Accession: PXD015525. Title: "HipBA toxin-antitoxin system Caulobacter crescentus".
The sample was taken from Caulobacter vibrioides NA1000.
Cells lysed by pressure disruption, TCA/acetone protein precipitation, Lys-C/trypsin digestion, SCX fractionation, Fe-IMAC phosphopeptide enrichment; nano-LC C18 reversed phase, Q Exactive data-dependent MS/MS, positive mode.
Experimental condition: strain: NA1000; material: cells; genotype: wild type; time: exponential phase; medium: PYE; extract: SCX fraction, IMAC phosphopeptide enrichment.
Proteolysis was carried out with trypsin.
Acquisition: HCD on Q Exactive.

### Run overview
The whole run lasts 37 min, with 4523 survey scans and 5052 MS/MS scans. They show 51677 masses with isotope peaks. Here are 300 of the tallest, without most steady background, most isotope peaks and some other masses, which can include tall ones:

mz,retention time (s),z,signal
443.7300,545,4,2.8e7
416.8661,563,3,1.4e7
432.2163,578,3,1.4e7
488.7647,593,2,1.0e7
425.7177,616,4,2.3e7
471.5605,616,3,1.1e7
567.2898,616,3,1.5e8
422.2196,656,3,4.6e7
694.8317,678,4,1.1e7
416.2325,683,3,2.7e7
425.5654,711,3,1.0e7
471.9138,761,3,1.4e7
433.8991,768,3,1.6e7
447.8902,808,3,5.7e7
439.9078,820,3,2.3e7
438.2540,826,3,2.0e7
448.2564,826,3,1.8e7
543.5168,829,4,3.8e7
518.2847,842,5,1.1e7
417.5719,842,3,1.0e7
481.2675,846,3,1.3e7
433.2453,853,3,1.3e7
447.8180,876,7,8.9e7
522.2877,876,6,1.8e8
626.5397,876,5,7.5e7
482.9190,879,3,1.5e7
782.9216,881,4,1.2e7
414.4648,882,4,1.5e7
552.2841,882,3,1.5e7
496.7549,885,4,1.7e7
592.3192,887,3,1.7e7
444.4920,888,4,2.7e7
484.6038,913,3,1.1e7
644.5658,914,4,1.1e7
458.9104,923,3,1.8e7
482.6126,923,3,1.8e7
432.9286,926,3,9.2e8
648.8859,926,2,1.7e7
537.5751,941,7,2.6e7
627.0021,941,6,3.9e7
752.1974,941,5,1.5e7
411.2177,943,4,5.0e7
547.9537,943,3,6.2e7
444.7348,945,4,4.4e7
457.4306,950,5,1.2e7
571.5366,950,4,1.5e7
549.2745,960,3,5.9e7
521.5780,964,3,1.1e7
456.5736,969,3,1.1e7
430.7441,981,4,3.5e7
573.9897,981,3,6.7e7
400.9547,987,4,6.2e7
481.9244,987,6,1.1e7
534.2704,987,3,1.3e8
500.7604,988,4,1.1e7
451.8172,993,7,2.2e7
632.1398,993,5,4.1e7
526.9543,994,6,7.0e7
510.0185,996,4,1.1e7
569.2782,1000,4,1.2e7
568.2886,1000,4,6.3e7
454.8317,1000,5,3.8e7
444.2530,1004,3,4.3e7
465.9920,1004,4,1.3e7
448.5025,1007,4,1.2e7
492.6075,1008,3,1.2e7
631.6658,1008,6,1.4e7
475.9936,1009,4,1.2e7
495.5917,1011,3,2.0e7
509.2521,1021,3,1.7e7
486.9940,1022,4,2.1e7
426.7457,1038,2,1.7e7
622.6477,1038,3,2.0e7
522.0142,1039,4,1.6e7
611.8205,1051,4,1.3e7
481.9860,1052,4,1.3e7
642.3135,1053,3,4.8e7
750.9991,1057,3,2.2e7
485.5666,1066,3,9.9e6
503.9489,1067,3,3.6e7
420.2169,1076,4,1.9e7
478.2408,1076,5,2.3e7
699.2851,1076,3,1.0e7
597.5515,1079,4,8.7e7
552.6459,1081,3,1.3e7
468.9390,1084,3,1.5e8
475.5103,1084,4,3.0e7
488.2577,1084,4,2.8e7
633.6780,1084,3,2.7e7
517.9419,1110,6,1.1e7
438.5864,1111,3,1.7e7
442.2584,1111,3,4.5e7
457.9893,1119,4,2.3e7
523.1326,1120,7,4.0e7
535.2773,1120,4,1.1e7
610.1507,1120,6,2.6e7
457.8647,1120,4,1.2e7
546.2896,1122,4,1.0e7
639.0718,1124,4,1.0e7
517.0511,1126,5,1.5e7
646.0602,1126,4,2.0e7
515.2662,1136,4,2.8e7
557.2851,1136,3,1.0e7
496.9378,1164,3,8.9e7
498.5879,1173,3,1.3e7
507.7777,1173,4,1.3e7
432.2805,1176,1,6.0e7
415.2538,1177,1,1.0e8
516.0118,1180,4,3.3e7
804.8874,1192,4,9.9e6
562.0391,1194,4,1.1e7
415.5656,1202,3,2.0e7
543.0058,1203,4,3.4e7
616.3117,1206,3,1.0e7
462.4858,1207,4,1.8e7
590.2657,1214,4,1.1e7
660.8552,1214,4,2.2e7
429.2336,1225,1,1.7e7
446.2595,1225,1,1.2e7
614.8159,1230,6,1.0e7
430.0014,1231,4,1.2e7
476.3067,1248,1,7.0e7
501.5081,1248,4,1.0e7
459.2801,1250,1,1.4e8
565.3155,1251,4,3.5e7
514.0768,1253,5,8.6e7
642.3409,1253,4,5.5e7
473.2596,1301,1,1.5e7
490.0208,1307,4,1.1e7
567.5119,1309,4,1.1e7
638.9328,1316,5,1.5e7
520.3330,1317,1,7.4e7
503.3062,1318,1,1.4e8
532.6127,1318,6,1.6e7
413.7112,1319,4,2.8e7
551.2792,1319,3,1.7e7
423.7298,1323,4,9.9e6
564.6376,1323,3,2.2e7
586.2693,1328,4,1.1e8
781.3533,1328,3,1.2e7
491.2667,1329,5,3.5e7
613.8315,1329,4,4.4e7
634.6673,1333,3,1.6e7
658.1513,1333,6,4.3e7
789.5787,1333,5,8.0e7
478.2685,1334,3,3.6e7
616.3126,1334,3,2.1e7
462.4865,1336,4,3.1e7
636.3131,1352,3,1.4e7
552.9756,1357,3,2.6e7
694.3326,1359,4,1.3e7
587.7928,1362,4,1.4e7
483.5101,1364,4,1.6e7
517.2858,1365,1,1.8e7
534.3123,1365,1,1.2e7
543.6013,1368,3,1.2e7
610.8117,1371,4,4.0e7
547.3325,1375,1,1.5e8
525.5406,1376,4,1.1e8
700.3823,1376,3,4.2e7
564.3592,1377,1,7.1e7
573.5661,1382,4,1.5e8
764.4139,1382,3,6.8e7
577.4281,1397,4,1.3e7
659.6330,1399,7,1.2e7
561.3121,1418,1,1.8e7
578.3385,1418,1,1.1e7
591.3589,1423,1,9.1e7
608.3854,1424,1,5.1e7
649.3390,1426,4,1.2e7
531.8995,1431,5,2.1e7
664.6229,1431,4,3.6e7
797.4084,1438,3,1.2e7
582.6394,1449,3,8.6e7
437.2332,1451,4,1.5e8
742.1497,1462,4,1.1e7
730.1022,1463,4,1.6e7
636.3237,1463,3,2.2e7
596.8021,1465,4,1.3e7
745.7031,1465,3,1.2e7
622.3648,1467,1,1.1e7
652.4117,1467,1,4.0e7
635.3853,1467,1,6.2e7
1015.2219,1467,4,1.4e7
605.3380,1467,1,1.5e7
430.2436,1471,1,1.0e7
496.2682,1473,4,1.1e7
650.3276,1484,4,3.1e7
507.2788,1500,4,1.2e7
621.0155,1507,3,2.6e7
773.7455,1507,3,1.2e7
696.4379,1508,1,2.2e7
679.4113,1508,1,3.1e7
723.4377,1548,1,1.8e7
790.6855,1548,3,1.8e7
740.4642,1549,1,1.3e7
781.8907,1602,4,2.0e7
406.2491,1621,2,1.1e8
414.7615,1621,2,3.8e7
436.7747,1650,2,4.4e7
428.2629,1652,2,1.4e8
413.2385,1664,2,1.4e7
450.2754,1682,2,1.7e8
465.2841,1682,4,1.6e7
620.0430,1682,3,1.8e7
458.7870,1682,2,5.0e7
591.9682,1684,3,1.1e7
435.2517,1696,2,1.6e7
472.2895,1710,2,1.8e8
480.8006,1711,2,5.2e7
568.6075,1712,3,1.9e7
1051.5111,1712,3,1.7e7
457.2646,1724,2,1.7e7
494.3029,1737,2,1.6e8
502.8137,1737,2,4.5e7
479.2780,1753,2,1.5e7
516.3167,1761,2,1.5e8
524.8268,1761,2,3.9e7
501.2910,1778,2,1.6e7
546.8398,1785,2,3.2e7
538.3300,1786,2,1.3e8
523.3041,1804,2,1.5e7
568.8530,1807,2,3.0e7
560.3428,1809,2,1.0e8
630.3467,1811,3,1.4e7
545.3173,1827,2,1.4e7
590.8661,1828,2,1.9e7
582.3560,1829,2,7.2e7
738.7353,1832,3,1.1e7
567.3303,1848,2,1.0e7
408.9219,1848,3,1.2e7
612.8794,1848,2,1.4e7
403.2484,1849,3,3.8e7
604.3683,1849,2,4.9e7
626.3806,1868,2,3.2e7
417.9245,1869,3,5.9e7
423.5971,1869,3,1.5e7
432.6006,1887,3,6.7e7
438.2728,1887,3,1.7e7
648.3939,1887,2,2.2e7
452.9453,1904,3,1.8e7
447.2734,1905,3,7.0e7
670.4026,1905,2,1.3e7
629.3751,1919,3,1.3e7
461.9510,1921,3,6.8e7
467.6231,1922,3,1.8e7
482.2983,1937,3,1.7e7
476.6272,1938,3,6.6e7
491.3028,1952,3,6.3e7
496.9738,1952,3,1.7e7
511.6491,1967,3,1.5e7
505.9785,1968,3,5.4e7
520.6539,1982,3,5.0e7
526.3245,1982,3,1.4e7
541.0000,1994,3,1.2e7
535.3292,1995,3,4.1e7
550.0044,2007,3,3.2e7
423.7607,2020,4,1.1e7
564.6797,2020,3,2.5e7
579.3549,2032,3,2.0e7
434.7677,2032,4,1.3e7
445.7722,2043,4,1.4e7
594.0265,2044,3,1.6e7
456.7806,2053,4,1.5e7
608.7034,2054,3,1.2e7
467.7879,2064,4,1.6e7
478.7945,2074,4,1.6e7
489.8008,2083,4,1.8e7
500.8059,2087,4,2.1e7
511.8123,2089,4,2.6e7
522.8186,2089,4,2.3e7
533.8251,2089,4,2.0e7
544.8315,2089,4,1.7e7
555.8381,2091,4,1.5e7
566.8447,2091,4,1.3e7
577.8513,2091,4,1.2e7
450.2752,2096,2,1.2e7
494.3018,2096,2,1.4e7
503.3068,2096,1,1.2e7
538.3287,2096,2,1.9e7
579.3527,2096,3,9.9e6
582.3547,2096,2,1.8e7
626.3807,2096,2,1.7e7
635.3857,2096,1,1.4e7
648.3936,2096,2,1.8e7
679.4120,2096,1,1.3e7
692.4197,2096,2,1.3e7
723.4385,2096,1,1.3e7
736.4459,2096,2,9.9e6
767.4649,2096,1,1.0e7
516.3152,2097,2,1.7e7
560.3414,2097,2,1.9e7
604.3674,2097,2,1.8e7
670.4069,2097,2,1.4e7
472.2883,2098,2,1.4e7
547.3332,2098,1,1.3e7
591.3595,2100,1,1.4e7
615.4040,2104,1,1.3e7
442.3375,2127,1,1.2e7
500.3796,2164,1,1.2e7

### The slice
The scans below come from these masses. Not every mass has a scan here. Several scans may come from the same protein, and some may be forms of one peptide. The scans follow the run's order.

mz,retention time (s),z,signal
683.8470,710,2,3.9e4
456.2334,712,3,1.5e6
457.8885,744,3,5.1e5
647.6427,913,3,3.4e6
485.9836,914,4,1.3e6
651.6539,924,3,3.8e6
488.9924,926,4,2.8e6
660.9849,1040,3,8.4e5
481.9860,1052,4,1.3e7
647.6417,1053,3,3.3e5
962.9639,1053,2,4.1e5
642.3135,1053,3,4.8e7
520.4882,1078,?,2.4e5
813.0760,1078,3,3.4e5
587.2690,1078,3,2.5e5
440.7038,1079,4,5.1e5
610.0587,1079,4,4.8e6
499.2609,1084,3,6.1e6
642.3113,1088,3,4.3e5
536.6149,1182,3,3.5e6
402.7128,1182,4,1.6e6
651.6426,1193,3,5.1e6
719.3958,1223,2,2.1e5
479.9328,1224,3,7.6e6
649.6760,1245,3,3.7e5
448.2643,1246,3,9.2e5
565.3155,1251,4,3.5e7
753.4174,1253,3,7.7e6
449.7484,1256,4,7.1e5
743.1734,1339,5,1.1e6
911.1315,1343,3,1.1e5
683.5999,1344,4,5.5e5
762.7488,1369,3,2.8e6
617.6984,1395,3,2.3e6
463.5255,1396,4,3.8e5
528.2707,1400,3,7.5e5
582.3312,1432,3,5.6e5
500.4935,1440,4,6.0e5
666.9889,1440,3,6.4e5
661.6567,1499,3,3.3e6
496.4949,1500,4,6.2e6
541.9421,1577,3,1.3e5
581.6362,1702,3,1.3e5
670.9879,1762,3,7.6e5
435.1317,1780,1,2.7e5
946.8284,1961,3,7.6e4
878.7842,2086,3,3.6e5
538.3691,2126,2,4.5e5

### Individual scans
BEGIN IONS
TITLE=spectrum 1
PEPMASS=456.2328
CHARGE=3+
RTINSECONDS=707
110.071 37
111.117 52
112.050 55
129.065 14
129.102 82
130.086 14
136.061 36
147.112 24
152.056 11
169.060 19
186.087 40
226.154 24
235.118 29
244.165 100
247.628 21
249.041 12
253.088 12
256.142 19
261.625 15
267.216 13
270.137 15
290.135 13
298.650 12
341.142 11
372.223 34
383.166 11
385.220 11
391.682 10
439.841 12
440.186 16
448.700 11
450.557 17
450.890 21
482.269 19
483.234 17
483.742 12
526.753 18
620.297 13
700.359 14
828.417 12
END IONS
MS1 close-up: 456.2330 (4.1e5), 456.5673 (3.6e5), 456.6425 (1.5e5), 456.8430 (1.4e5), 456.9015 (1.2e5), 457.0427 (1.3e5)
Ranked matches:
- KWSHGADNVGAPK (confident)
From: Di-/tripeptide transporter (CCNA_03524, A0A0H3CBT4)
Ions assigned: 147.112 y1; 244.165 y2; 372.223 y4; 700.359 y7; 828.417 y9; 270.137 b4++; 298.650 b5++; 391.682 b7++; 448.700 b8++; 129.102 y1-H2O; 130.086 y1-NH3; 226.154 y2-H2O; 261.625 b4-NH3++; 290.135 b5-NH3++; 383.166 b7-NH3++; 440.186 b8-NH3++; 450.557 precursor-NH3+++; 129.065 internal GA; 110.071 immonium H; 450.890 precursor-NH3+++ isotope

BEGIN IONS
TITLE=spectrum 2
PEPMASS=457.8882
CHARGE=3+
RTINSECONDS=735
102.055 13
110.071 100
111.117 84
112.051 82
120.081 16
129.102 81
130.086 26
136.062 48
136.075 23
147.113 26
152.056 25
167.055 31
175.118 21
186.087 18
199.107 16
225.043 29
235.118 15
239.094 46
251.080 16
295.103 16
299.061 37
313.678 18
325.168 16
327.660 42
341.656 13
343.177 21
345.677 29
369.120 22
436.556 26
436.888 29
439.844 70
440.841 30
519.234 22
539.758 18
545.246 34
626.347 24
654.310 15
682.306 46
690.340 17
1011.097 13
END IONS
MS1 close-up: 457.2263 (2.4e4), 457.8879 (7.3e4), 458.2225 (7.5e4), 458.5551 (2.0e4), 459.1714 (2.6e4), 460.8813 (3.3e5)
Ranked matches:
- GREMAHPELGM[Oxidation]K (probable)
From: Translation initiation factor IF-3 (infC, B8H312)
Ions assigned: 147.113 y1; 690.340 y6; 345.677 y6++; 343.177 b3; 545.246 b5; 682.306 b6; 341.656 b6++; 539.758 b10++; 129.102 y1-H2O; 130.086 y1-NH3; 626.347 y6-CH4SO; 313.678 y6-CH4SO++; 325.168 b3-H2O; 654.310 a6; 436.556 precursor-CH4SO+++; 102.055 immonium E; 110.071 immonium H; 436.888 precursor-CH4SO+++ isotope

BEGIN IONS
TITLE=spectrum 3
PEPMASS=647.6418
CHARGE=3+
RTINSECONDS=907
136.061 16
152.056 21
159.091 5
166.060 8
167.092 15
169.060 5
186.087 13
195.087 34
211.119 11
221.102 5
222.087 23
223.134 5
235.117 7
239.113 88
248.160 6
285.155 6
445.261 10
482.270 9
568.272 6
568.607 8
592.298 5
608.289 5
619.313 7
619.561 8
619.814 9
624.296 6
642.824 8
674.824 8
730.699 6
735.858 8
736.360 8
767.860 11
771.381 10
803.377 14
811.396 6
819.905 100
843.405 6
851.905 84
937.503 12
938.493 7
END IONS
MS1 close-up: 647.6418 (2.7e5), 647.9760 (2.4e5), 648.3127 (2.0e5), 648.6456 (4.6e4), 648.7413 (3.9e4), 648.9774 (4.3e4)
Ranked matches:
- THPAWTGGNAQLM[Oxidation]DRGGR (probable)
From: Large ribosomal subunit protein bL31 (rpmE, B8H4M5)
Ions assigned: 445.261 y4; 223.134 y4++; 624.296 y12++; 674.824 y13++; 767.860 y14++; 803.377 y15++; 851.905 y16++; 568.272 y16+++; 239.113 b2; 592.298 y12-CH4SO++; 642.824 y13-CH4SO++; 735.858 y14-CH4SO++; 771.381 y15-CH4SO++; 819.905 y16-CH4SO++; 221.102 b2-H2O; 211.119 a2; 186.087 internal NA; 235.117 internal HP; 159.091 immonium W; 568.607 y16+++ isotope; 736.360 y14-CH4SO++ isotope

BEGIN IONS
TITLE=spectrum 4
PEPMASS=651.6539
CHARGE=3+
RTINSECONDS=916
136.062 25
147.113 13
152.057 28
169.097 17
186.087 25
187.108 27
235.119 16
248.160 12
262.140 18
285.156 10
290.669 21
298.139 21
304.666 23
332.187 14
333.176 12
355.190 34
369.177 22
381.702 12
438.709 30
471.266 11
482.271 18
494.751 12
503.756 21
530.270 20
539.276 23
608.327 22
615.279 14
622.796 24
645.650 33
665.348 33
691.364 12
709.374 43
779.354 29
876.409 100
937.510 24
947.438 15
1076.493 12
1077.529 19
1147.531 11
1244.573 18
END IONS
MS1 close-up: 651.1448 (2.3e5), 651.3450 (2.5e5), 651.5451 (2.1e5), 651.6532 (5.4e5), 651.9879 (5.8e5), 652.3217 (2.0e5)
Ranked matches:
- SRVGAHTPAEAPPTGFDDK (confident)
From: Carboxy-terminal processing protease (CCNA_03548, A0A0H3CF90)
Ions assigned: 147.113 y1; 262.140 y2; 779.354 y7; 876.409 y8; 438.709 y8++; 947.438 y9; 1076.493 y10; 1147.531 y11; 1244.573 y12; 622.796 y12++; 471.266 b5; 608.327 b6; 304.666 b6++; 709.374 b7; 355.190 b7++; 503.756 b10++; 539.276 b11++; 691.364 b7-H2O; 494.751 b10-H2O++; 530.270 b11-H2O++; 645.650 precursor-H2O+++; 169.097 internal PA; 298.139 internal PAE; 369.177 internal PAEA; 615.279 internal PPTGFD

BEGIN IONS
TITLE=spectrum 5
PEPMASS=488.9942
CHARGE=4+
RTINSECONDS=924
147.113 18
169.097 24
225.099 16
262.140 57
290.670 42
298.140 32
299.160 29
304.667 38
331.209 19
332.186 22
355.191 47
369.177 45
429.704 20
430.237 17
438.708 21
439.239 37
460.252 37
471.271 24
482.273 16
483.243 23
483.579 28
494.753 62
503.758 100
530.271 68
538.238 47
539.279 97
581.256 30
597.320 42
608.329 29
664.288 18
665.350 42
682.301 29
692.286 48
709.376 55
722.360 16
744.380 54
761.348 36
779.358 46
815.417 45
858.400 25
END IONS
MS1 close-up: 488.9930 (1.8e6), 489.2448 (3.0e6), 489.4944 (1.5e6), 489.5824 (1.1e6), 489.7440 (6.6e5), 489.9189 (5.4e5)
The same neutral mass as scan 4, at another charge and at about the same time. Recurring here: scan 4's b7, b7++, b10++, b11++, y1, y2, y7 and y8++.
Ranked matches:
- SRVGAHTPAEAPPTGFDDK (confident)
From: Carboxy-terminal processing protease (CCNA_03548, A0A0H3CF90)
Ions assigned: 147.113 y1; 262.140 y2; 581.256 y5; 682.301 y6; 779.358 y7; 438.708 y8++; 471.271 b5; 608.329 b6; 304.667 b6++; 709.376 b7; 355.191 b7++; 439.239 b9++; 503.758 b10++; 539.279 b11++; 664.288 y6-H2O; 761.348 y7-H2O; 858.400 y8-H2O; 429.704 y8-H2O++; 494.753 b10-H2O++; 530.271 b11-H2O++; 169.097 internal PA; 298.140 internal PAE; 369.177 internal PAEA

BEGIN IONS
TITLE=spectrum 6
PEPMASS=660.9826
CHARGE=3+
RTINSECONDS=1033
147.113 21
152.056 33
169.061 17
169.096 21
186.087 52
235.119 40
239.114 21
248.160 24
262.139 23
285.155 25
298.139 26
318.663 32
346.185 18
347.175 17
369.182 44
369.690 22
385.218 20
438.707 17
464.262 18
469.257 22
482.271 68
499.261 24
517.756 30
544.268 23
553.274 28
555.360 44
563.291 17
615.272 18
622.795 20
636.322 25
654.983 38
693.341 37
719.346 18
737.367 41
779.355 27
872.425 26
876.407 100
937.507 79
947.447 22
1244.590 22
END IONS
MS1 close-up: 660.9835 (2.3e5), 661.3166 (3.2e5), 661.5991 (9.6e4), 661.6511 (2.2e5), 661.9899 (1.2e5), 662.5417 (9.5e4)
Ranked matches: unidentified

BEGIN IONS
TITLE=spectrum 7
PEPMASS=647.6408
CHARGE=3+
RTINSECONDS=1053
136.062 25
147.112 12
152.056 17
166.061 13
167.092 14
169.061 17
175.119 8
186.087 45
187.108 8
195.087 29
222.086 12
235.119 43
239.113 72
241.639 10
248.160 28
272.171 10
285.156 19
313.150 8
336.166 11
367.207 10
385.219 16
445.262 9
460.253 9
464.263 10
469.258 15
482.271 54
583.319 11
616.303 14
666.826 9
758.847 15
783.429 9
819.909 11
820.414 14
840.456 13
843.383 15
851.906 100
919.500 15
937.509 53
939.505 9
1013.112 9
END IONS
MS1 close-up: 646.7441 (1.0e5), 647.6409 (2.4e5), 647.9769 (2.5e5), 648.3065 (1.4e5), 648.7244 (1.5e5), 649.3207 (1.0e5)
The same precursor as scan 3, but 2 min later. A modification may sit on another residue here, which would move the fragments between the two sites. Shared peaks include that scan's b2, y4 and y16++.
Ranked matches:
- THPAW[Oxidation]TGGNAQLMDRGGR (possible)
- THPAWTGGNAQLM[Oxidation]DRGGR (possible)
From: Large ribosomal subunit protein bL31 (rpmE, B8H4M5)
Ions assigned for the leading candidate: 175.119 y1; 445.262 y4; 616.303 y12++; 666.826 y13++; 851.906 y16++; 239.113 b2; 336.166 b3

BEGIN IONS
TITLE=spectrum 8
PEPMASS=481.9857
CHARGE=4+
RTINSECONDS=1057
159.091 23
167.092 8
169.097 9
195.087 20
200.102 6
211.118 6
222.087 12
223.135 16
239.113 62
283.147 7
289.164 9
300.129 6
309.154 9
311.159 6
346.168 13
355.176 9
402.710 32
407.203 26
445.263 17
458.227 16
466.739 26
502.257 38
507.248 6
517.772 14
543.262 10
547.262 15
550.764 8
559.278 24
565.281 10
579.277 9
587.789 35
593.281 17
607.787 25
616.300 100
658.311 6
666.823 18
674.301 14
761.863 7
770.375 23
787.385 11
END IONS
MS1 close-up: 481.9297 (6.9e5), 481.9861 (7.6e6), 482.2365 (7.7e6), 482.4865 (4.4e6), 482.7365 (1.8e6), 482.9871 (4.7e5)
Compared with scan 3, the neutral mass is about 15.99 Da lighter. Shared peaks include scan 3's b2, y4 and y4++. Shifted by that mass, divided by the ion's charge: scan 3's y12++ to 616.300, y13++ to 666.823.
Ranked matches:
- THPAWTGGNAQLMDRGGR (confident)
From: Large ribosomal subunit protein bL31 (rpmE, B8H4M5)
Ions assigned: 289.164 y3; 445.263 y4; 223.135 y4++; 346.168 y6++; 402.710 y7++; 466.739 y8++; 502.257 y9++; 559.278 y10++; 587.789 y11++; 616.300 y12++; 666.823 y13++; 239.113 b2; 407.203 b4; 593.281 b5; 543.262 y5-NH3; 674.301 y6-NH3; 787.385 y7-NH3; 458.227 y8-NH3++; 550.764 y10-NH3++; 579.277 y11-NH3++; 607.787 y12-NH3++; 658.311 y13-NH3++; 211.118 a2; 169.097 internal PA; 200.102 internal AQ; 300.129 internal GGNA; 355.176 internal PAW; 159.091 immonium W

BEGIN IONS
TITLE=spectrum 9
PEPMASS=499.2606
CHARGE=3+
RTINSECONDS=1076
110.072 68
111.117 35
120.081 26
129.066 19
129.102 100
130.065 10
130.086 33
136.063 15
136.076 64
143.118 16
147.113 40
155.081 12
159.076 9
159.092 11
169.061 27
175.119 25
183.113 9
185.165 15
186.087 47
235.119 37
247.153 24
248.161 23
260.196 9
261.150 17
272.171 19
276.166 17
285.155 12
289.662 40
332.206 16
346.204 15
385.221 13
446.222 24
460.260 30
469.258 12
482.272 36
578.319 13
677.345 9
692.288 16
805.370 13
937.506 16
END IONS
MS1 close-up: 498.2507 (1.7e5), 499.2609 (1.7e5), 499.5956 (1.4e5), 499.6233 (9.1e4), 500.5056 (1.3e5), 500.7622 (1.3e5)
Ranked matches:
- VRAGHGLLDMPSDK (confident)
From: Peptidase, M16 family (CCNA_02721, A0A0H3CCX1)
Ions assigned: 147.113 y1; 446.222 y4; 692.288 y6; 805.370 y7; 261.150 b5++; 578.319 b6; 289.662 b6++; 346.204 b7++; 460.260 b9++; 129.102 y1-H2O; 130.086 y1-NH3; 120.081 b2-NH3++; 110.072 immonium H

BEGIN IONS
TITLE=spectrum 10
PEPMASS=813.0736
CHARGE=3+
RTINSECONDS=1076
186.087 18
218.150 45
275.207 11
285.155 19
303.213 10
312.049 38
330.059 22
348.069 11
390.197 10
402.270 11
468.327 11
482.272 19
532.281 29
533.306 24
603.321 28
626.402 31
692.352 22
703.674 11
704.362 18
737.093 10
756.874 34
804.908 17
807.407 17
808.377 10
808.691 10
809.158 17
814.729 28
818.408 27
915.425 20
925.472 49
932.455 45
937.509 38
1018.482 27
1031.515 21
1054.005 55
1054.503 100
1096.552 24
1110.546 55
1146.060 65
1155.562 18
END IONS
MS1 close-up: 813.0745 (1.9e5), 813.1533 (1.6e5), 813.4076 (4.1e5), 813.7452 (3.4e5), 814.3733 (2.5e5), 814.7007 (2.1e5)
Ranked matches:
- AGPTIVDRDEHPRETTMEALAK (probable)
From: 3-oxoadipyl-CoA thiolase (CCNA_02490, A0A0H3C9X2)
Ions assigned: 218.150 y2; 402.270 y4; 692.352 y12++; 756.874 y13++; 925.472 b9; 1054.503 b10; 1018.482 b18++; 1054.005 b19++; 1110.546 b20++; 1146.060 b21++; 807.407 precursor-NH3+++

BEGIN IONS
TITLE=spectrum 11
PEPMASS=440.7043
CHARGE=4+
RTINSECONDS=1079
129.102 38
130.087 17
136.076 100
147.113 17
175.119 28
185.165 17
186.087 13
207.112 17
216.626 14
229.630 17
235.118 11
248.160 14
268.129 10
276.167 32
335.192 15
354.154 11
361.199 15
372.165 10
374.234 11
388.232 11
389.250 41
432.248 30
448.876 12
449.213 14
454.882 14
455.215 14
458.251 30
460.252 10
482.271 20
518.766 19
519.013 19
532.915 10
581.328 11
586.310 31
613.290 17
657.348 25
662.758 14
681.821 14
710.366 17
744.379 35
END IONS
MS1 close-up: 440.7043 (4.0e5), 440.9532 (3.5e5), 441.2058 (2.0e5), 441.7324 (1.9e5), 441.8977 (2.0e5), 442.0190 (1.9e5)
Ranked matches:
- YSFHGESAHSAGAPWR (confident)
From: Aminobenzoyl-glutamate utilization protein B (CCNA_01625, A0A0H3C7W5)
Ions assigned: 175.119 y1; 361.199 y2; 458.251 y3; 229.630 y3++; 586.310 y5; 657.348 y6; 744.379 y7; 613.290 y12++; 681.821 y13++; 454.882 y13+++; 532.915 y15+++; 354.154 internal SFH-H2O; 372.165 internal SFH; 136.076 immonium Y; 455.215 y13+++ isotope

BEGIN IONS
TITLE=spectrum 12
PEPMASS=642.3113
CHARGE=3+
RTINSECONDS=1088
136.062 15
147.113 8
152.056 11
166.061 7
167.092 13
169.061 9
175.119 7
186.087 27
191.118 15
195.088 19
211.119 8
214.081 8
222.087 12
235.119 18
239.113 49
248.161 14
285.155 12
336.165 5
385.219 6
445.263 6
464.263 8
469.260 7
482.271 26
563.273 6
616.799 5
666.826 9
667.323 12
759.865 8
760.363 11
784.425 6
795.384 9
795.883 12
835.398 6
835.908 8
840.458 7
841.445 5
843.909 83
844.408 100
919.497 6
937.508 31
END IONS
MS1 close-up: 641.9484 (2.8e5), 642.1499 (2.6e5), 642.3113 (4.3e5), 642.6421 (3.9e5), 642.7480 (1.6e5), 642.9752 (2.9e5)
The same neutral mass as scan 8, at another charge. The peaks in common include scan 8's b2, y4 and y13++.
Ranked matches:
- THPAWTGGNAQLMDRGGR (probable)
From: Large ribosomal subunit protein bL31 (rpmE, B8H4M5)
Ions assigned: 175.119 y1; 445.263 y4; 666.826 y13++; 759.865 y14++; 795.384 y15++; 843.909 y16++; 239.113 b2; 336.165 b3; 835.398 y16-NH3++; 211.119 a2; 667.323 y13++ isotope; 760.363 y14++ isotope; 795.883 y15++ isotope; 844.408 y16++ isotope

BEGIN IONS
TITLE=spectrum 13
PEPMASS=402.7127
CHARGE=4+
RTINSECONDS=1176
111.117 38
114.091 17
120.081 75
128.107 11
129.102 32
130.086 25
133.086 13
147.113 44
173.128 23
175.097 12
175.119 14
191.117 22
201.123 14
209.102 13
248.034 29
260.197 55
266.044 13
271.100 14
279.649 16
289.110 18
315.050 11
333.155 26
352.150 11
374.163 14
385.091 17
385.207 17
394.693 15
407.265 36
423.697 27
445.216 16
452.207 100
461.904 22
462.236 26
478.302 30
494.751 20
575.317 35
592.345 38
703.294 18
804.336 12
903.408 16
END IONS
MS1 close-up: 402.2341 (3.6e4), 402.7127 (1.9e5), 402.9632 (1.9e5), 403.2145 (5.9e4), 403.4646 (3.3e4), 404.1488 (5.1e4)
Ranked matches:
- VTAHAHGGDGINAFLK (confident)
From: Imidazolonepropionase-related amidohydrolase (CCNA_00302, A0A0H3C5L3)
Ions assigned: 147.113 y1; 260.197 y2; 407.265 y3; 478.302 y4; 592.345 y5; 201.123 b2; 423.697 b9++; 903.408 b10; 452.207 b10++; 129.102 y1-H2O; 130.086 y1-NH3; 575.317 y5-NH3; 173.128 a2; 209.102 internal AH; 333.155 internal NAF; 120.081 immonium F

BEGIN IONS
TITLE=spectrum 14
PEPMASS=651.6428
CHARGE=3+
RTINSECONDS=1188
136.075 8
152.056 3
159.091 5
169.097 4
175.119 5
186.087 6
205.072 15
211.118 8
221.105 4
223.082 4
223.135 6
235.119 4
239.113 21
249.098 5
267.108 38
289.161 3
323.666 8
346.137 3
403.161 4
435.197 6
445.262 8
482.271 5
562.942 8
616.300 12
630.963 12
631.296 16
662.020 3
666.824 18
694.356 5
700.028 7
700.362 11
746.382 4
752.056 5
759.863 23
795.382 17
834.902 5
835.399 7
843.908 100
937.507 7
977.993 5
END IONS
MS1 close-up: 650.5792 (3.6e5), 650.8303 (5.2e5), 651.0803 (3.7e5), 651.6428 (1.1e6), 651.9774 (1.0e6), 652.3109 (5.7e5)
Ranked matches:
- [Formyl]-THPAWTGGNAQLMDRGGR (unlikely)
From: Large ribosomal subunit protein bL31 (rpmE, B8H4M5), if the peptide is right
Ions assigned: 175.119 y1; 289.161 y3; 445.262 y4; 223.135 y4++; 616.300 y12++; 666.824 y13++; 759.863 y14++; 795.382 y15++; 843.908 y16++; 562.942 y16+++; 267.108 b2; 435.197 b4; 834.902 y16-H2O++; 835.399 y16-NH3++; 249.098 b2-H2O; 239.113 a2; 169.097 internal PA; 186.087 internal NA; 235.119 internal HP; 159.091 immonium W

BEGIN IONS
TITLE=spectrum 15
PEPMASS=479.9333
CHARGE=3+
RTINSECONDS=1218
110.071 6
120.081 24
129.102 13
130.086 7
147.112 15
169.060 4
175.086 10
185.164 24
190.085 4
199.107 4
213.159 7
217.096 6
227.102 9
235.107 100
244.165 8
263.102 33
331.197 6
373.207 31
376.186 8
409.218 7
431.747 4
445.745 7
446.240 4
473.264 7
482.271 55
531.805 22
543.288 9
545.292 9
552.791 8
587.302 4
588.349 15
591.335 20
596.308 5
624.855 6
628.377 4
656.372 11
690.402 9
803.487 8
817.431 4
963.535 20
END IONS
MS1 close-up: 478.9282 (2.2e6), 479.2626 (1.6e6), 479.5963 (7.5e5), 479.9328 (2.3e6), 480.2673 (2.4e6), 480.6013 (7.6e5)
Ranked matches:
- DFLVPSRLHPEK (probable)
From: Aspartate--tRNA(Asp/Asn) ligase (aspS, Q9A734)
Ions assigned: 147.112 y1; 373.207 y3; 963.535 y8; 482.271 y8++; 531.805 y9++; 588.349 y10++; 263.102 b2; 376.186 b3; 129.102 y1-H2O; 130.086 y1-NH3; 473.264 y8-H2O++; 235.107 a2; 185.164 internal LV-CO; 199.107 internal PE-CO; 213.159 internal LV; 227.102 internal PE; 591.335 internal PSRLH; 110.071 immonium H; 120.081 immonium F

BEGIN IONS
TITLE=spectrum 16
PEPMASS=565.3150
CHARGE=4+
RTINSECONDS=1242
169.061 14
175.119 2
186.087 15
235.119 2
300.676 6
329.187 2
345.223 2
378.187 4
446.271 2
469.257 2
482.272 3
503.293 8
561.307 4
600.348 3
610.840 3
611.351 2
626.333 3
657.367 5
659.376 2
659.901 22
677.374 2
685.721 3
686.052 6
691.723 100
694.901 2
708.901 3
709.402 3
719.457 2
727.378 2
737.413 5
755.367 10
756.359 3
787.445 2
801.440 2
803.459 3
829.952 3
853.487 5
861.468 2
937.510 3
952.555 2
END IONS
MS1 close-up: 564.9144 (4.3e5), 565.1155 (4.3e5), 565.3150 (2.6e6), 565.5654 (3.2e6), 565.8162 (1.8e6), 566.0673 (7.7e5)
Ranked matches:
- GQPVRDTGEPIRVPVGPGTLGR (confident)
From: ATP synthase subunit beta (atpD, Q9A2V9)
Ions assigned: 175.119 y1; 345.223 y3; 446.271 y4; 503.293 y5; 600.348 y6; 300.676 y6++; 657.367 y7; 329.187 y7++; 853.487 y9; 952.555 y10; 659.901 y13++; 803.459 y16++; 659.376 y19+++; 691.723 y20+++; 186.087 b2; 469.257 b13+++; 801.440 b15++; 829.952 b16++; 169.061 b2-NH3

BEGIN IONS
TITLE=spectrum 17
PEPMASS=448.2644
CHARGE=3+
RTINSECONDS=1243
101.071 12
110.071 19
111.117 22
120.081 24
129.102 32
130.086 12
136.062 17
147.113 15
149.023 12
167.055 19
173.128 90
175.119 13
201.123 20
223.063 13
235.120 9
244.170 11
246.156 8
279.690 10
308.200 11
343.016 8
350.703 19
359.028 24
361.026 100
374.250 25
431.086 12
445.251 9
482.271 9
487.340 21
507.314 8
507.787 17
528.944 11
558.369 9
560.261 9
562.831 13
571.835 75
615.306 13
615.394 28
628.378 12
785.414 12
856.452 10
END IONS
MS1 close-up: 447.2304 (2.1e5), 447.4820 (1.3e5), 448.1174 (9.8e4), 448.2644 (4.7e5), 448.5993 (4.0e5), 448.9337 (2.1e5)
Ranked matches:
- SLERELGALARK (confident)
From: Lon protease (lon, B8GX12)
Ions assigned: 147.113 y1; 374.250 y3; 487.340 y4; 244.170 y4++; 558.369 y5; 279.690 y5++; 615.394 y6; 308.200 y6++; 507.314 y9++; 571.835 y10++; 628.378 y11++; 201.123 b2; 615.306 b5; 785.414 b7; 856.452 b8; 129.102 y1-H2O; 130.086 y1-NH3; 562.831 y10-H2O++; 235.120 b4-NH3++; 173.128 a2

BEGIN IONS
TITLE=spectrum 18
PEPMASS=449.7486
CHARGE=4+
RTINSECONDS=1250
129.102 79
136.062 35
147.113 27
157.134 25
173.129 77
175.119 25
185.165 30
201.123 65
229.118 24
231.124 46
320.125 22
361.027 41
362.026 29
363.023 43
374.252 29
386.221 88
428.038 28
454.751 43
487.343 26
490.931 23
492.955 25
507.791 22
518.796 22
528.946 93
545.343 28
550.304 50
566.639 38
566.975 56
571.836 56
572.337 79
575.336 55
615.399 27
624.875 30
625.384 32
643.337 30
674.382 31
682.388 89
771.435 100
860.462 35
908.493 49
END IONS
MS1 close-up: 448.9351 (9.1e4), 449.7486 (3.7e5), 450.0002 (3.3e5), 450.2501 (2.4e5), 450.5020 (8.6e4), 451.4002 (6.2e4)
Ranked matches:
- FGDIDVLKHPEELRK (confident)
From: ABC transporter ATP-binding protein (CCNA_03681, A0A0H3CDR3)
Ions assigned: 147.113 y1; 545.343 y4; 674.382 y5; 771.435 y6; 386.221 y6++; 908.493 y7; 454.751 y7++; 518.796 y8++; 575.336 y9++; 624.875 y10++; 682.388 y11++; 492.955 y12+++; 550.304 y14+++; 320.125 b3; 129.102 y1-H2O

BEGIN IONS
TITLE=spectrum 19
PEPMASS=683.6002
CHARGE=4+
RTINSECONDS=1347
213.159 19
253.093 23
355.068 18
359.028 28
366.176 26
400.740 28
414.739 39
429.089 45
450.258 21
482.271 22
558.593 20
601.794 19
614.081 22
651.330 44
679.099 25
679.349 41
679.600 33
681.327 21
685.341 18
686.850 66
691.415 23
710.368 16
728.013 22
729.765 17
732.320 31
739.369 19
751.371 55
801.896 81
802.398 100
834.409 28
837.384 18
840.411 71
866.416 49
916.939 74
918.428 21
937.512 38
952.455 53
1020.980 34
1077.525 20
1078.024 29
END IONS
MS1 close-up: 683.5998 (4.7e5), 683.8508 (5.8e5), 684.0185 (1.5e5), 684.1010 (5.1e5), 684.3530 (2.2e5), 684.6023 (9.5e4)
Ranked matches:
- VIDHLLHATETEAVQRAQEETNAR (confident)
From: GntR-family transcriptional regulator (CCNA_02904, A0A0H3CAZ4)
Ions assigned: 918.428 y8; 601.794 y10++; 651.330 y11++; 686.850 y12++; 751.371 y13++; 801.896 y14++; 866.416 y15++; 916.939 y16++; 952.455 y17++; 1020.980 y18++; 1077.525 y19++; 840.411 y22+++; 213.159 b2; 691.415 b6; 414.739 b7++; 450.258 b8++; 679.099 precursor-H2O++++; 679.349 precursor-NH3++++; 253.093 internal DH; 366.176 internal IDH; 679.600 precursor-NH3++++ isotope; 802.398 y14++ isotope; 1078.024 y19++ isotope

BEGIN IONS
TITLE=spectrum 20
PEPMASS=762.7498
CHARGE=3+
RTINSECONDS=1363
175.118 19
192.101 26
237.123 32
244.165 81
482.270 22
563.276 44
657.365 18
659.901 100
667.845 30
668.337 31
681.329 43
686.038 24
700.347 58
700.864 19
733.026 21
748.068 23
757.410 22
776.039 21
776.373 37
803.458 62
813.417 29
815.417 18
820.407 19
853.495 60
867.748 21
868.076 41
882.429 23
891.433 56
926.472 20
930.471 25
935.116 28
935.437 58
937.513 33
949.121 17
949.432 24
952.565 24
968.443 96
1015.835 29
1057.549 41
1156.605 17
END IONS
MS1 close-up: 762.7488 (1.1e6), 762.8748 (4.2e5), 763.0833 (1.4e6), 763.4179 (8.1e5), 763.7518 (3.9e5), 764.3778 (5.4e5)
Ranked matches:
- [Formyl]-GQPVRDTGEPIRVPVGPGTLGR (unlikely)
From: ATP synthase subunit beta (atpD, Q9A2V9), if the peptide is right
Ions assigned: 175.118 y1; 657.365 y7; 853.495 y9; 952.565 y10; 659.901 y13++; 803.458 y16++; 681.329 b6; 968.443 b9; 667.845 b12++

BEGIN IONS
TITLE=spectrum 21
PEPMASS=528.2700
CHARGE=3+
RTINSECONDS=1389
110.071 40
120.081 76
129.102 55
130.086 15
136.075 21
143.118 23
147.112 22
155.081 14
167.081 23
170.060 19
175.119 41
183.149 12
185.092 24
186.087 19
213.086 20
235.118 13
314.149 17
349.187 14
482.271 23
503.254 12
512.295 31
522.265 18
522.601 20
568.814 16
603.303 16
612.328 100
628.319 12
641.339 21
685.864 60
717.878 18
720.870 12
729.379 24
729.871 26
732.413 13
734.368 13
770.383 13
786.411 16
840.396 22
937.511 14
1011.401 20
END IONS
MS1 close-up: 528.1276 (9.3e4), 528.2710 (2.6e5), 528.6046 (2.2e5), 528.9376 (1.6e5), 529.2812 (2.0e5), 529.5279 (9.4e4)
Ranked matches:
- [Formyl]-PSFSRPLEESLHR (likely)
From: ATP-dependent clp protease ATP-binding subunit ClpA (clpA, A0A0H3C9D6), if the peptide is right
Ions assigned: 175.119 y1; 512.295 y4; 641.339 y5; 770.383 y6; 568.814 y9++; 612.328 y10++; 685.864 y11++; 729.379 y12++; 213.086 b2; 720.870 y12-NH3++; 185.092 a2; 522.265 precursor-H2O+++; 522.601 precursor-NH3+++; 110.071 immonium H; 120.081 immonium F

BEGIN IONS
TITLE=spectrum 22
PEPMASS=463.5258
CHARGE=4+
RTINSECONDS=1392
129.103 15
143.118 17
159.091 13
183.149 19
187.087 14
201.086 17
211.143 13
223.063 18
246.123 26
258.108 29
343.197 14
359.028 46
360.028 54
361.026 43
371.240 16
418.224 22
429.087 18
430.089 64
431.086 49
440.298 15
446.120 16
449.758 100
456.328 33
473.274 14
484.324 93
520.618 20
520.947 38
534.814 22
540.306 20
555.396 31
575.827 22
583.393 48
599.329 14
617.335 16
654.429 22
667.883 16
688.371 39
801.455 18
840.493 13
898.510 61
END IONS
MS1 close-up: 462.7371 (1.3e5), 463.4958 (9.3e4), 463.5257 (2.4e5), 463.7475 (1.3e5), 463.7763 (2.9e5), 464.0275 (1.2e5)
Ranked matches:
- RLTLVAEGLPLAQADRK (confident)
From: Glycine--tRNA ligase beta subunit (glyS, A0A0H3C804)
Ions assigned: 617.335 y5; 688.371 y6; 801.455 y7; 898.510 y8; 449.758 y8++; 534.814 y10++; 599.329 y11++; 371.240 b3; 484.324 b4; 583.393 b5; 654.429 b6; 840.493 b8; 129.103 y1-H2O; 456.328 a4; 555.396 a5; 258.108 internal AEG

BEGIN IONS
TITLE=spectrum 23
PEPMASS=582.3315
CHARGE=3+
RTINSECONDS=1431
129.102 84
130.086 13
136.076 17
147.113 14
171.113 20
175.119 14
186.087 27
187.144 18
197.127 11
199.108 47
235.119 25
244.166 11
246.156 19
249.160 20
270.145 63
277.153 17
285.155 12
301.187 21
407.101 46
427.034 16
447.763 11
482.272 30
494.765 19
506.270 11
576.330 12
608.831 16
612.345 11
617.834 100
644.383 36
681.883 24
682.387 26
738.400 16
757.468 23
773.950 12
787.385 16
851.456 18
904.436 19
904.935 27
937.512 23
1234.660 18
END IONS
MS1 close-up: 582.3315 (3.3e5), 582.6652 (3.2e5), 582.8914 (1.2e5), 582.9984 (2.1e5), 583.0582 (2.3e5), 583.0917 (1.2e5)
Ranked matches:
- [Formyl]-AVALKPGADHIMVIGPK (probable)
From: Copper(I)-binding protein (CCNA_03617, A0A0H3CFF5)
Ions assigned: 147.113 y1; 244.166 y2; 301.187 y3; 644.383 y6; 757.468 y7; 447.763 y8++; 1234.660 y12; 617.834 y12++; 681.883 y13++; 773.950 y15++; 199.108 b2; 270.145 b3; 851.456 b9; 494.765 b10++; 129.102 y1-H2O; 130.086 y1-NH3; 608.831 y12-H2O++; 171.113 a2; 576.330 precursor-H2O+++; 682.387 y13++ isotope

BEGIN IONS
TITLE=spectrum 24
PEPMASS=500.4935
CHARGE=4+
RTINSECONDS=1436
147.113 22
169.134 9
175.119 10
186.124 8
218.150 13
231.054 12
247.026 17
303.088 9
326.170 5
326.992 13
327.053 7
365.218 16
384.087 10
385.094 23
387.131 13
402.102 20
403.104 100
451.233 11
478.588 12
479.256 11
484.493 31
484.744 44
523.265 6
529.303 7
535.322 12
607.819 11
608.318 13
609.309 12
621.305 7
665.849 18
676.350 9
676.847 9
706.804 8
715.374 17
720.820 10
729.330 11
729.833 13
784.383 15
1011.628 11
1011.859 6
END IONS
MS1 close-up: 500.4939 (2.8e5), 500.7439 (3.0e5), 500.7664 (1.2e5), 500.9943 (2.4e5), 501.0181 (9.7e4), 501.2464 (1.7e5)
Ranked matches:
- M[Oxidation]ANVSEHFRDGGFGLFAK (probable)
From: Aspartate--tRNA(Asp/Asn) ligase (aspS, Q9A734)
Ions assigned: 147.113 y1; 218.150 y2; 365.218 y3; 535.322 y5; 607.819 y11++; 676.350 y12++; 451.233 y12+++; 784.383 y14++; 523.265 y14+++; 484.493 precursor-CH4SO++++; 484.744 precursor-CH4SO++++ isotope; 608.318 y11++ isotope; 676.847 y12++ isotope

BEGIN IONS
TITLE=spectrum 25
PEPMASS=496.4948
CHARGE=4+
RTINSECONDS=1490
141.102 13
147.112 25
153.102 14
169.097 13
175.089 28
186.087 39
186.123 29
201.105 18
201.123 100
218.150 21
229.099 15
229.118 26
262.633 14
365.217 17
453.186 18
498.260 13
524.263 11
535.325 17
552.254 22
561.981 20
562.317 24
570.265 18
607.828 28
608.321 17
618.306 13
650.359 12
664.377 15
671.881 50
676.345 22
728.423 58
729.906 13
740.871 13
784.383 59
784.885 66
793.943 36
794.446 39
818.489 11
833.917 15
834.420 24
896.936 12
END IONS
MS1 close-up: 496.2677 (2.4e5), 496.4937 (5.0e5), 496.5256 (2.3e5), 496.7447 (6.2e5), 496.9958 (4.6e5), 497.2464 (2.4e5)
Compared with scan 24, this peptide measures about 15.99 Da lighter. The peaks in common include scan 24's y1, y2, y3, y5, y11++, y12++ and y14++.
Ranked matches:
- MANVSEHFRDGGFGLFAK (confident)
From: Aspartate--tRNA(Asp/Asn) ligase (aspS, Q9A734)
Ions assigned: 147.112 y1; 218.150 y2; 365.217 y3; 535.325 y5; 607.828 y11++; 676.345 y12++; 740.871 y13++; 784.383 y14++; 833.917 y15++; 201.123 y2-NH3; 175.089 a2; 784.885 y14++ isotope; 834.420 y15++ isotope

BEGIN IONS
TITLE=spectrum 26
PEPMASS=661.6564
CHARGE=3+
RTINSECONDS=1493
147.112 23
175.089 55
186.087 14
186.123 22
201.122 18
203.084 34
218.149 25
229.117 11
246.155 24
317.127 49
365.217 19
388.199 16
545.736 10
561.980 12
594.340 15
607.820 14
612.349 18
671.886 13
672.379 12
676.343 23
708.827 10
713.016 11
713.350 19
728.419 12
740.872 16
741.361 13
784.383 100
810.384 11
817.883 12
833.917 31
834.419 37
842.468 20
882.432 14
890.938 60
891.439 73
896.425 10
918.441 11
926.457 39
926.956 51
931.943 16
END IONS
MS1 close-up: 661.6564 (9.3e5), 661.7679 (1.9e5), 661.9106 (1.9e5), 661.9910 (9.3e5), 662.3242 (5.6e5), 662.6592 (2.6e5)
The same neutral mass as scan 25, at another charge and at about the same time. The peaks in common include scan 25's y1, y2, y3, y11++, y12++, y13++, y14++ and y15++.
Ranked matches:
- MANVSEHFRDGGFGLFAK (confident)
From: Aspartate--tRNA(Asp/Asn) ligase (aspS, Q9A734)
Ions assigned: 147.112 y1; 218.149 y2; 365.217 y3; 607.820 y11++; 676.343 y12++; 740.872 y13++; 784.383 y14++; 833.917 y15++; 890.938 y16++; 926.457 y17++; 203.084 b2; 317.127 b3; 201.122 y2-NH3; 882.432 y16-NH3++; 175.089 a2; 186.087 internal AN; 834.419 y15++ isotope; 891.439 y16++ isotope; 926.956 y17++ isotope

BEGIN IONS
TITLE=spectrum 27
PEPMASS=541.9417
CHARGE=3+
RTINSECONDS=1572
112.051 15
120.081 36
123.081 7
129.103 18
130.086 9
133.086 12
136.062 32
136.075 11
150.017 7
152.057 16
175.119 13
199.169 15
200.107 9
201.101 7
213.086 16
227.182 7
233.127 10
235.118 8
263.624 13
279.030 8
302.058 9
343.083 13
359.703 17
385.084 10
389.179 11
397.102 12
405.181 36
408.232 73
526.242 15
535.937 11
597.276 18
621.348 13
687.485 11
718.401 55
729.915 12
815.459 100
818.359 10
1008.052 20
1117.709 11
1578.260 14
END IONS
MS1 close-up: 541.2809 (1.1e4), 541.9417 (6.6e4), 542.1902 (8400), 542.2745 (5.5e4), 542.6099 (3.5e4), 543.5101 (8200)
Ranked matches:
- PYQHAPDPPWIFR (confident)
From: Methylmalonyl-CoA mutase MeaA-like protein (CCNA_03177, A0A0H3CCK3)
Ions assigned: 175.119 y1; 621.348 y4; 718.401 y5; 359.703 y5++; 815.459 y6; 408.232 y6++; 389.179 b3; 526.242 b4; 263.624 b4++; 597.276 b5; 405.181 b7++; 233.127 a2; 535.937 precursor-H2O+++; 213.086 internal PD; 120.081 immonium F; 136.075 immonium Y

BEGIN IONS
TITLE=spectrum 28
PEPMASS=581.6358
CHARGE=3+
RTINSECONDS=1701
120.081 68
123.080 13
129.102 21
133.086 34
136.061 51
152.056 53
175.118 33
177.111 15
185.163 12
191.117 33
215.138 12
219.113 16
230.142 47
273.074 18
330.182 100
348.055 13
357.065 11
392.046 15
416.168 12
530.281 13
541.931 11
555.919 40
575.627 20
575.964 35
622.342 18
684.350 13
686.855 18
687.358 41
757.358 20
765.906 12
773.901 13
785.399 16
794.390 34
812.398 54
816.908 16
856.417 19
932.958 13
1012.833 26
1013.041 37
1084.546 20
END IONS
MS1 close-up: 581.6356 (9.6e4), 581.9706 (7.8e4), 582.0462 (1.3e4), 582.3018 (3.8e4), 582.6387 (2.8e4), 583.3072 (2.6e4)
Ranked matches:
- [Formyl]-WREALTALDAEQRR (likely)
From: Peptidase, M16 family (CCNA_02721, A0A0H3CCX1), if the peptide is right
Ions assigned: 175.118 y1; 230.142 y3++; 330.182 y5++; 530.281 y9++; 622.342 y11++; 686.855 y12++; 684.350 b5; 785.399 b6; 856.417 b7; 1084.546 b9; 757.358 y6-NH3; 575.627 precursor-H2O+++; 575.964 precursor-NH3+++

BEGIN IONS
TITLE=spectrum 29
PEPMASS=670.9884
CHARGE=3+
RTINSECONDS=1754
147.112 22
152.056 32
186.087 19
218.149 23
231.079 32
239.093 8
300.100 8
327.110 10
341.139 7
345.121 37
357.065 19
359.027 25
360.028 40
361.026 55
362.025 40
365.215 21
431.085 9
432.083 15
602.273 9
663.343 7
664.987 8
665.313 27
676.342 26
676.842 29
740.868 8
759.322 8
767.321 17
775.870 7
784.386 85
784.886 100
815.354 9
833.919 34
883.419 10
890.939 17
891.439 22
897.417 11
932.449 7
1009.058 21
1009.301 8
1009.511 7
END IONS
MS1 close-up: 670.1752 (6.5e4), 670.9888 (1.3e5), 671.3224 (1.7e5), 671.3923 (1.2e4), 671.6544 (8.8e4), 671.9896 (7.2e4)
Relative to scan 25, the neutral mass is about 27.99 Da heavier. Recurring here: that scan's y1, y2, y3, y12++, y13++, y14++ and y15++.
Ranked matches:
- [Formyl]-MANVSEHFRDGGFGLFAK (likely)
From: Aspartate--tRNA(Asp/Asn) ligase (aspS, Q9A734), if the peptide is right
Ions assigned: 147.112 y1; 218.149 y2; 365.215 y3; 676.342 y12++; 740.868 y13++; 784.386 y14++; 833.919 y15++; 890.939 y16++; 231.079 b2; 345.121 b3; 767.321 b14++; 775.870 y14-NH3++; 327.110 b3-H2O; 815.354 b15-NH3++; 664.987 precursor-H2O+++; 665.313 precursor-NH3+++; 186.087 internal AN; 676.842 y12++ isotope; 784.886 y14++ isotope; 891.439 y16++ isotope

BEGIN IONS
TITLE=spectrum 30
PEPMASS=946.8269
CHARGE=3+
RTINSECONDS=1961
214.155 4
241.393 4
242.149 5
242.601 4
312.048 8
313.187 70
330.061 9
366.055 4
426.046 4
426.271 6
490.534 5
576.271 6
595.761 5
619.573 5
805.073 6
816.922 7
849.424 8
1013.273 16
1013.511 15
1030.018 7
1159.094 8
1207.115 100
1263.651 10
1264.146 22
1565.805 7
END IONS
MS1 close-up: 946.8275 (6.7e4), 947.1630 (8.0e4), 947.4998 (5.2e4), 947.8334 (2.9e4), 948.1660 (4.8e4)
Ranked matches:
- ALQLPAWNEALGLPRPFDQQW[Dioxidation]SLR (unlikely)
From: Methylmalonyl-CoA mutase MeaA-like protein (CCNA_03177, A0A0H3CCK3), if the peptide is right
Ions assigned: 849.424 y6; 1030.018 y17++; 1207.115 y20++; 1263.651 y21++; 313.187 b3; 426.271 b4; 576.271 y4-NH3; 214.155 internal LQ-CO; 242.149 internal LQ; 1264.146 y21++ isotope

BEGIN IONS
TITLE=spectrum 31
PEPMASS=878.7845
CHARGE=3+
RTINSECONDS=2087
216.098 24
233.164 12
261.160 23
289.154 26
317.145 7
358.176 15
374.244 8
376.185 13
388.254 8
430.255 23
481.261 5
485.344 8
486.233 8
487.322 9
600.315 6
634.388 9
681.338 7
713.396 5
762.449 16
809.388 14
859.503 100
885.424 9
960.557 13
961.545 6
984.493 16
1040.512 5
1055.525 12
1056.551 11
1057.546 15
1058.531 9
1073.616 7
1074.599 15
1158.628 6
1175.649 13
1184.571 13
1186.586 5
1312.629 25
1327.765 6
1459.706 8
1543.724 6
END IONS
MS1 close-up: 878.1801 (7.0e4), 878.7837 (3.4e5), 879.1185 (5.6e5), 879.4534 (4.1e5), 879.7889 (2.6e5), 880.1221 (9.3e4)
Ranked matches:
- [Formyl]-FLSQPFHVAEQFTNTPGAFVQLK (likely)
From: ATP synthase subunit beta (atpD, Q9A2V9), if the peptide is right
Ions assigned: 388.254 y3; 487.322 y4; 634.388 y5; 762.449 y7; 859.503 y8; 430.255 y8++; 960.557 y9; 1074.599 y10; 1175.649 y11; 289.154 b2; 376.185 b3; 885.424 b7; 984.493 b8; 1055.525 b9; 1184.571 b10; 1312.629 b11; 1459.706 b12; 1057.546 y19-NH3++; 358.176 b3-H2O; 486.233 b4-H2O; 1543.724 b13-NH3; 261.160 a2; 216.098 internal SQ; 317.145 internal TNT; 600.315 internal PGAFVQ; 681.338 internal PFHVAE

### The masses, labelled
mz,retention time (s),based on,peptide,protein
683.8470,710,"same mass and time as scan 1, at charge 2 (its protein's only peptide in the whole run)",KWSHGADNVGAPK,Di-/tripeptide transporter (A0A0H3CBT4) (rests on one peptide)
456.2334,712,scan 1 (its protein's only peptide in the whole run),KWSHGADNVGAPK,Di-/tripeptide transporter (A0A0H3CBT4) (rests on one peptide)
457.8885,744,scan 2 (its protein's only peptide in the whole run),GREMAHPELGM[Oxidation]K,infC (rests on one peptide)
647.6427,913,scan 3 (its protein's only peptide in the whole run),THPAWTGGNAQLM[Oxidation]DRGGR,rpmE (rests on one peptide)
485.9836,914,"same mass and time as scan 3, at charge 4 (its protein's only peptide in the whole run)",THPAWTGGNAQLM[Oxidation]DRGGR,rpmE (rests on one peptide)
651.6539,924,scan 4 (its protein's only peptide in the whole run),SRVGAHTPAEAPPTGFDDK,Carboxy-terminal processing protease (A0A0H3CF90) (rests on one peptide)
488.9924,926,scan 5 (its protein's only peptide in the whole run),SRVGAHTPAEAPPTGFDDK,Carboxy-terminal processing protease (A0A0H3CF90) (rests on one peptide)
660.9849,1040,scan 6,no label,-
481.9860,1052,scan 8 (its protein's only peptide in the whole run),THPAWTGGNAQLMDRGGR,rpmE (rests on one peptide)
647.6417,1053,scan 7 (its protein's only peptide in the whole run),THPAW[Oxidation]TGGNAQLMDRGGR (site uncertain),rpmE (rests on one peptide)
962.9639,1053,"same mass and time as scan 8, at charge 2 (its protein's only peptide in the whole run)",THPAWTGGNAQLMDRGGR,rpmE (rests on one peptide)
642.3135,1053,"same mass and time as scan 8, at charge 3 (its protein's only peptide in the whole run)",THPAWTGGNAQLMDRGGR,rpmE (rests on one peptide)
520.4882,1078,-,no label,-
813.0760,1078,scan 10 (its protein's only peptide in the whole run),AGPTIVDRDEHPRETTMEALAK,3-oxoadipyl-CoA thiolase (A0A0H3C9X2) (rests on one peptide)
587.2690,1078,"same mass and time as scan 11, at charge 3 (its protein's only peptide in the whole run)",YSFHGESAHSAGAPWR,Aminobenzoyl-glutamate utilization protein B (A0A0H3C7W5) (rests on one peptide)
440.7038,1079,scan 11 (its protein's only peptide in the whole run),YSFHGESAHSAGAPWR,Aminobenzoyl-glutamate utilization protein B (A0A0H3C7W5) (rests on one peptide)
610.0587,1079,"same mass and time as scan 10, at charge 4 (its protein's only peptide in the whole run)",AGPTIVDRDEHPRETTMEALAK,3-oxoadipyl-CoA thiolase (A0A0H3C9X2) (rests on one peptide)
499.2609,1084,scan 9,VRAGHGLLDMPSDK,"Peptidase, M16 family (A0A0H3CCX1)"
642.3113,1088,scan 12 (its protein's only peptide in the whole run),THPAWTGGNAQLMDRGGR,rpmE (rests on one peptide)
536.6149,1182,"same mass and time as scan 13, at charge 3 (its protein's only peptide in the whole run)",VTAHAHGGDGINAFLK,Imidazolonepropionase-related amidohydrolase (A0A0H3C5L3) (rests on one peptide)
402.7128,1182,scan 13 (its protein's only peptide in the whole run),VTAHAHGGDGINAFLK,Imidazolonepropionase-related amidohydrolase (A0A0H3C5L3) (rests on one peptide)
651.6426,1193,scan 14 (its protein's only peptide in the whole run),[Formyl]-THPAWTGGNAQLMDRGGR (only a guess),"rpmE, if the peptide is right (rests on one peptide)"
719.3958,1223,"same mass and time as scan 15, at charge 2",DFLVPSRLHPEK,aspS
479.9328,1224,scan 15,DFLVPSRLHPEK,aspS
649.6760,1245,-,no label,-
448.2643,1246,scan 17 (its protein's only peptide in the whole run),SLERELGALARK,lon (rests on one peptide)
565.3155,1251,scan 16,GQPVRDTGEPIRVPVGPGTLGR,atpD
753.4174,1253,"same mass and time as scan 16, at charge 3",GQPVRDTGEPIRVPVGPGTLGR,atpD
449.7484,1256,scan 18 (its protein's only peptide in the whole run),FGDIDVLKHPEELRK,ABC transporter ATP-binding protein (A0A0H3CDR3) (rests on one peptide)
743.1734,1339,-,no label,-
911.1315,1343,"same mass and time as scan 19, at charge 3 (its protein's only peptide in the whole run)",VIDHLLHATETEAVQRAQEETNAR,GntR-family transcriptional regulator (A0A0H3CAZ4) (rests on one peptide)
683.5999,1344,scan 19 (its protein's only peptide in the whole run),VIDHLLHATETEAVQRAQEETNAR,GntR-family transcriptional regulator (A0A0H3CAZ4) (rests on one peptide)
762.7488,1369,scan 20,[Formyl]-GQPVRDTGEPIRVPVGPGTLGR (only a guess),"atpD, if the peptide is right"
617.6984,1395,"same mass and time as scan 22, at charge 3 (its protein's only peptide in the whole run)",RLTLVAEGLPLAQADRK,glyS (rests on one peptide)
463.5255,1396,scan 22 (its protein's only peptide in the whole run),RLTLVAEGLPLAQADRK,glyS (rests on one peptide)
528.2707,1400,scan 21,[Formyl]-PSFSRPLEESLHR (uncertain),"clpA, if the peptide is right"
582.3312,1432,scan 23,[Formyl]-AVALKPGADHIMVIGPK,Copper(I)-binding protein (A0A0H3CFF5)
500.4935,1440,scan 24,M[Oxidation]ANVSEHFRDGGFGLFAK,aspS
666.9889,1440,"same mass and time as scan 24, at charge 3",M[Oxidation]ANVSEHFRDGGFGLFAK,aspS
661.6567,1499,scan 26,MANVSEHFRDGGFGLFAK,aspS
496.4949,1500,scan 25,MANVSEHFRDGGFGLFAK,aspS
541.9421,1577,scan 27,PYQHAPDPPWIFR,Methylmalonyl-CoA mutase MeaA-like protein (A0A0H3CCK3)
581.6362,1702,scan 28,[Formyl]-WREALTALDAEQRR (uncertain),"Peptidase, M16 family (A0A0H3CCX1), if the peptide is right"
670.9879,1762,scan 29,[Formyl]-MANVSEHFRDGGFGLFAK (uncertain),"aspS, if the peptide is right"
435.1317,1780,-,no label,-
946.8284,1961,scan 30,ALQLPAWNEALGLPRPFDQQW[Dioxidation]SLR (only a guess),"Methylmalonyl-CoA mutase MeaA-like protein (A0A0H3CCK3), if the peptide is right"
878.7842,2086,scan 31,[Formyl]-FLSQPFHVAEQFTNTPGAFVQLK (uncertain),"atpD, if the peptide is right"
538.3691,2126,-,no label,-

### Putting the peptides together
- Scans 15, 24, 25 and 26: 2 peptides of Aspartate--tRNA(Asp/Asn) ligase (aspS, Q9A734). These scans cover residues 179-190 and 316-333 of its 609 residues. Scan 29 may belong here too.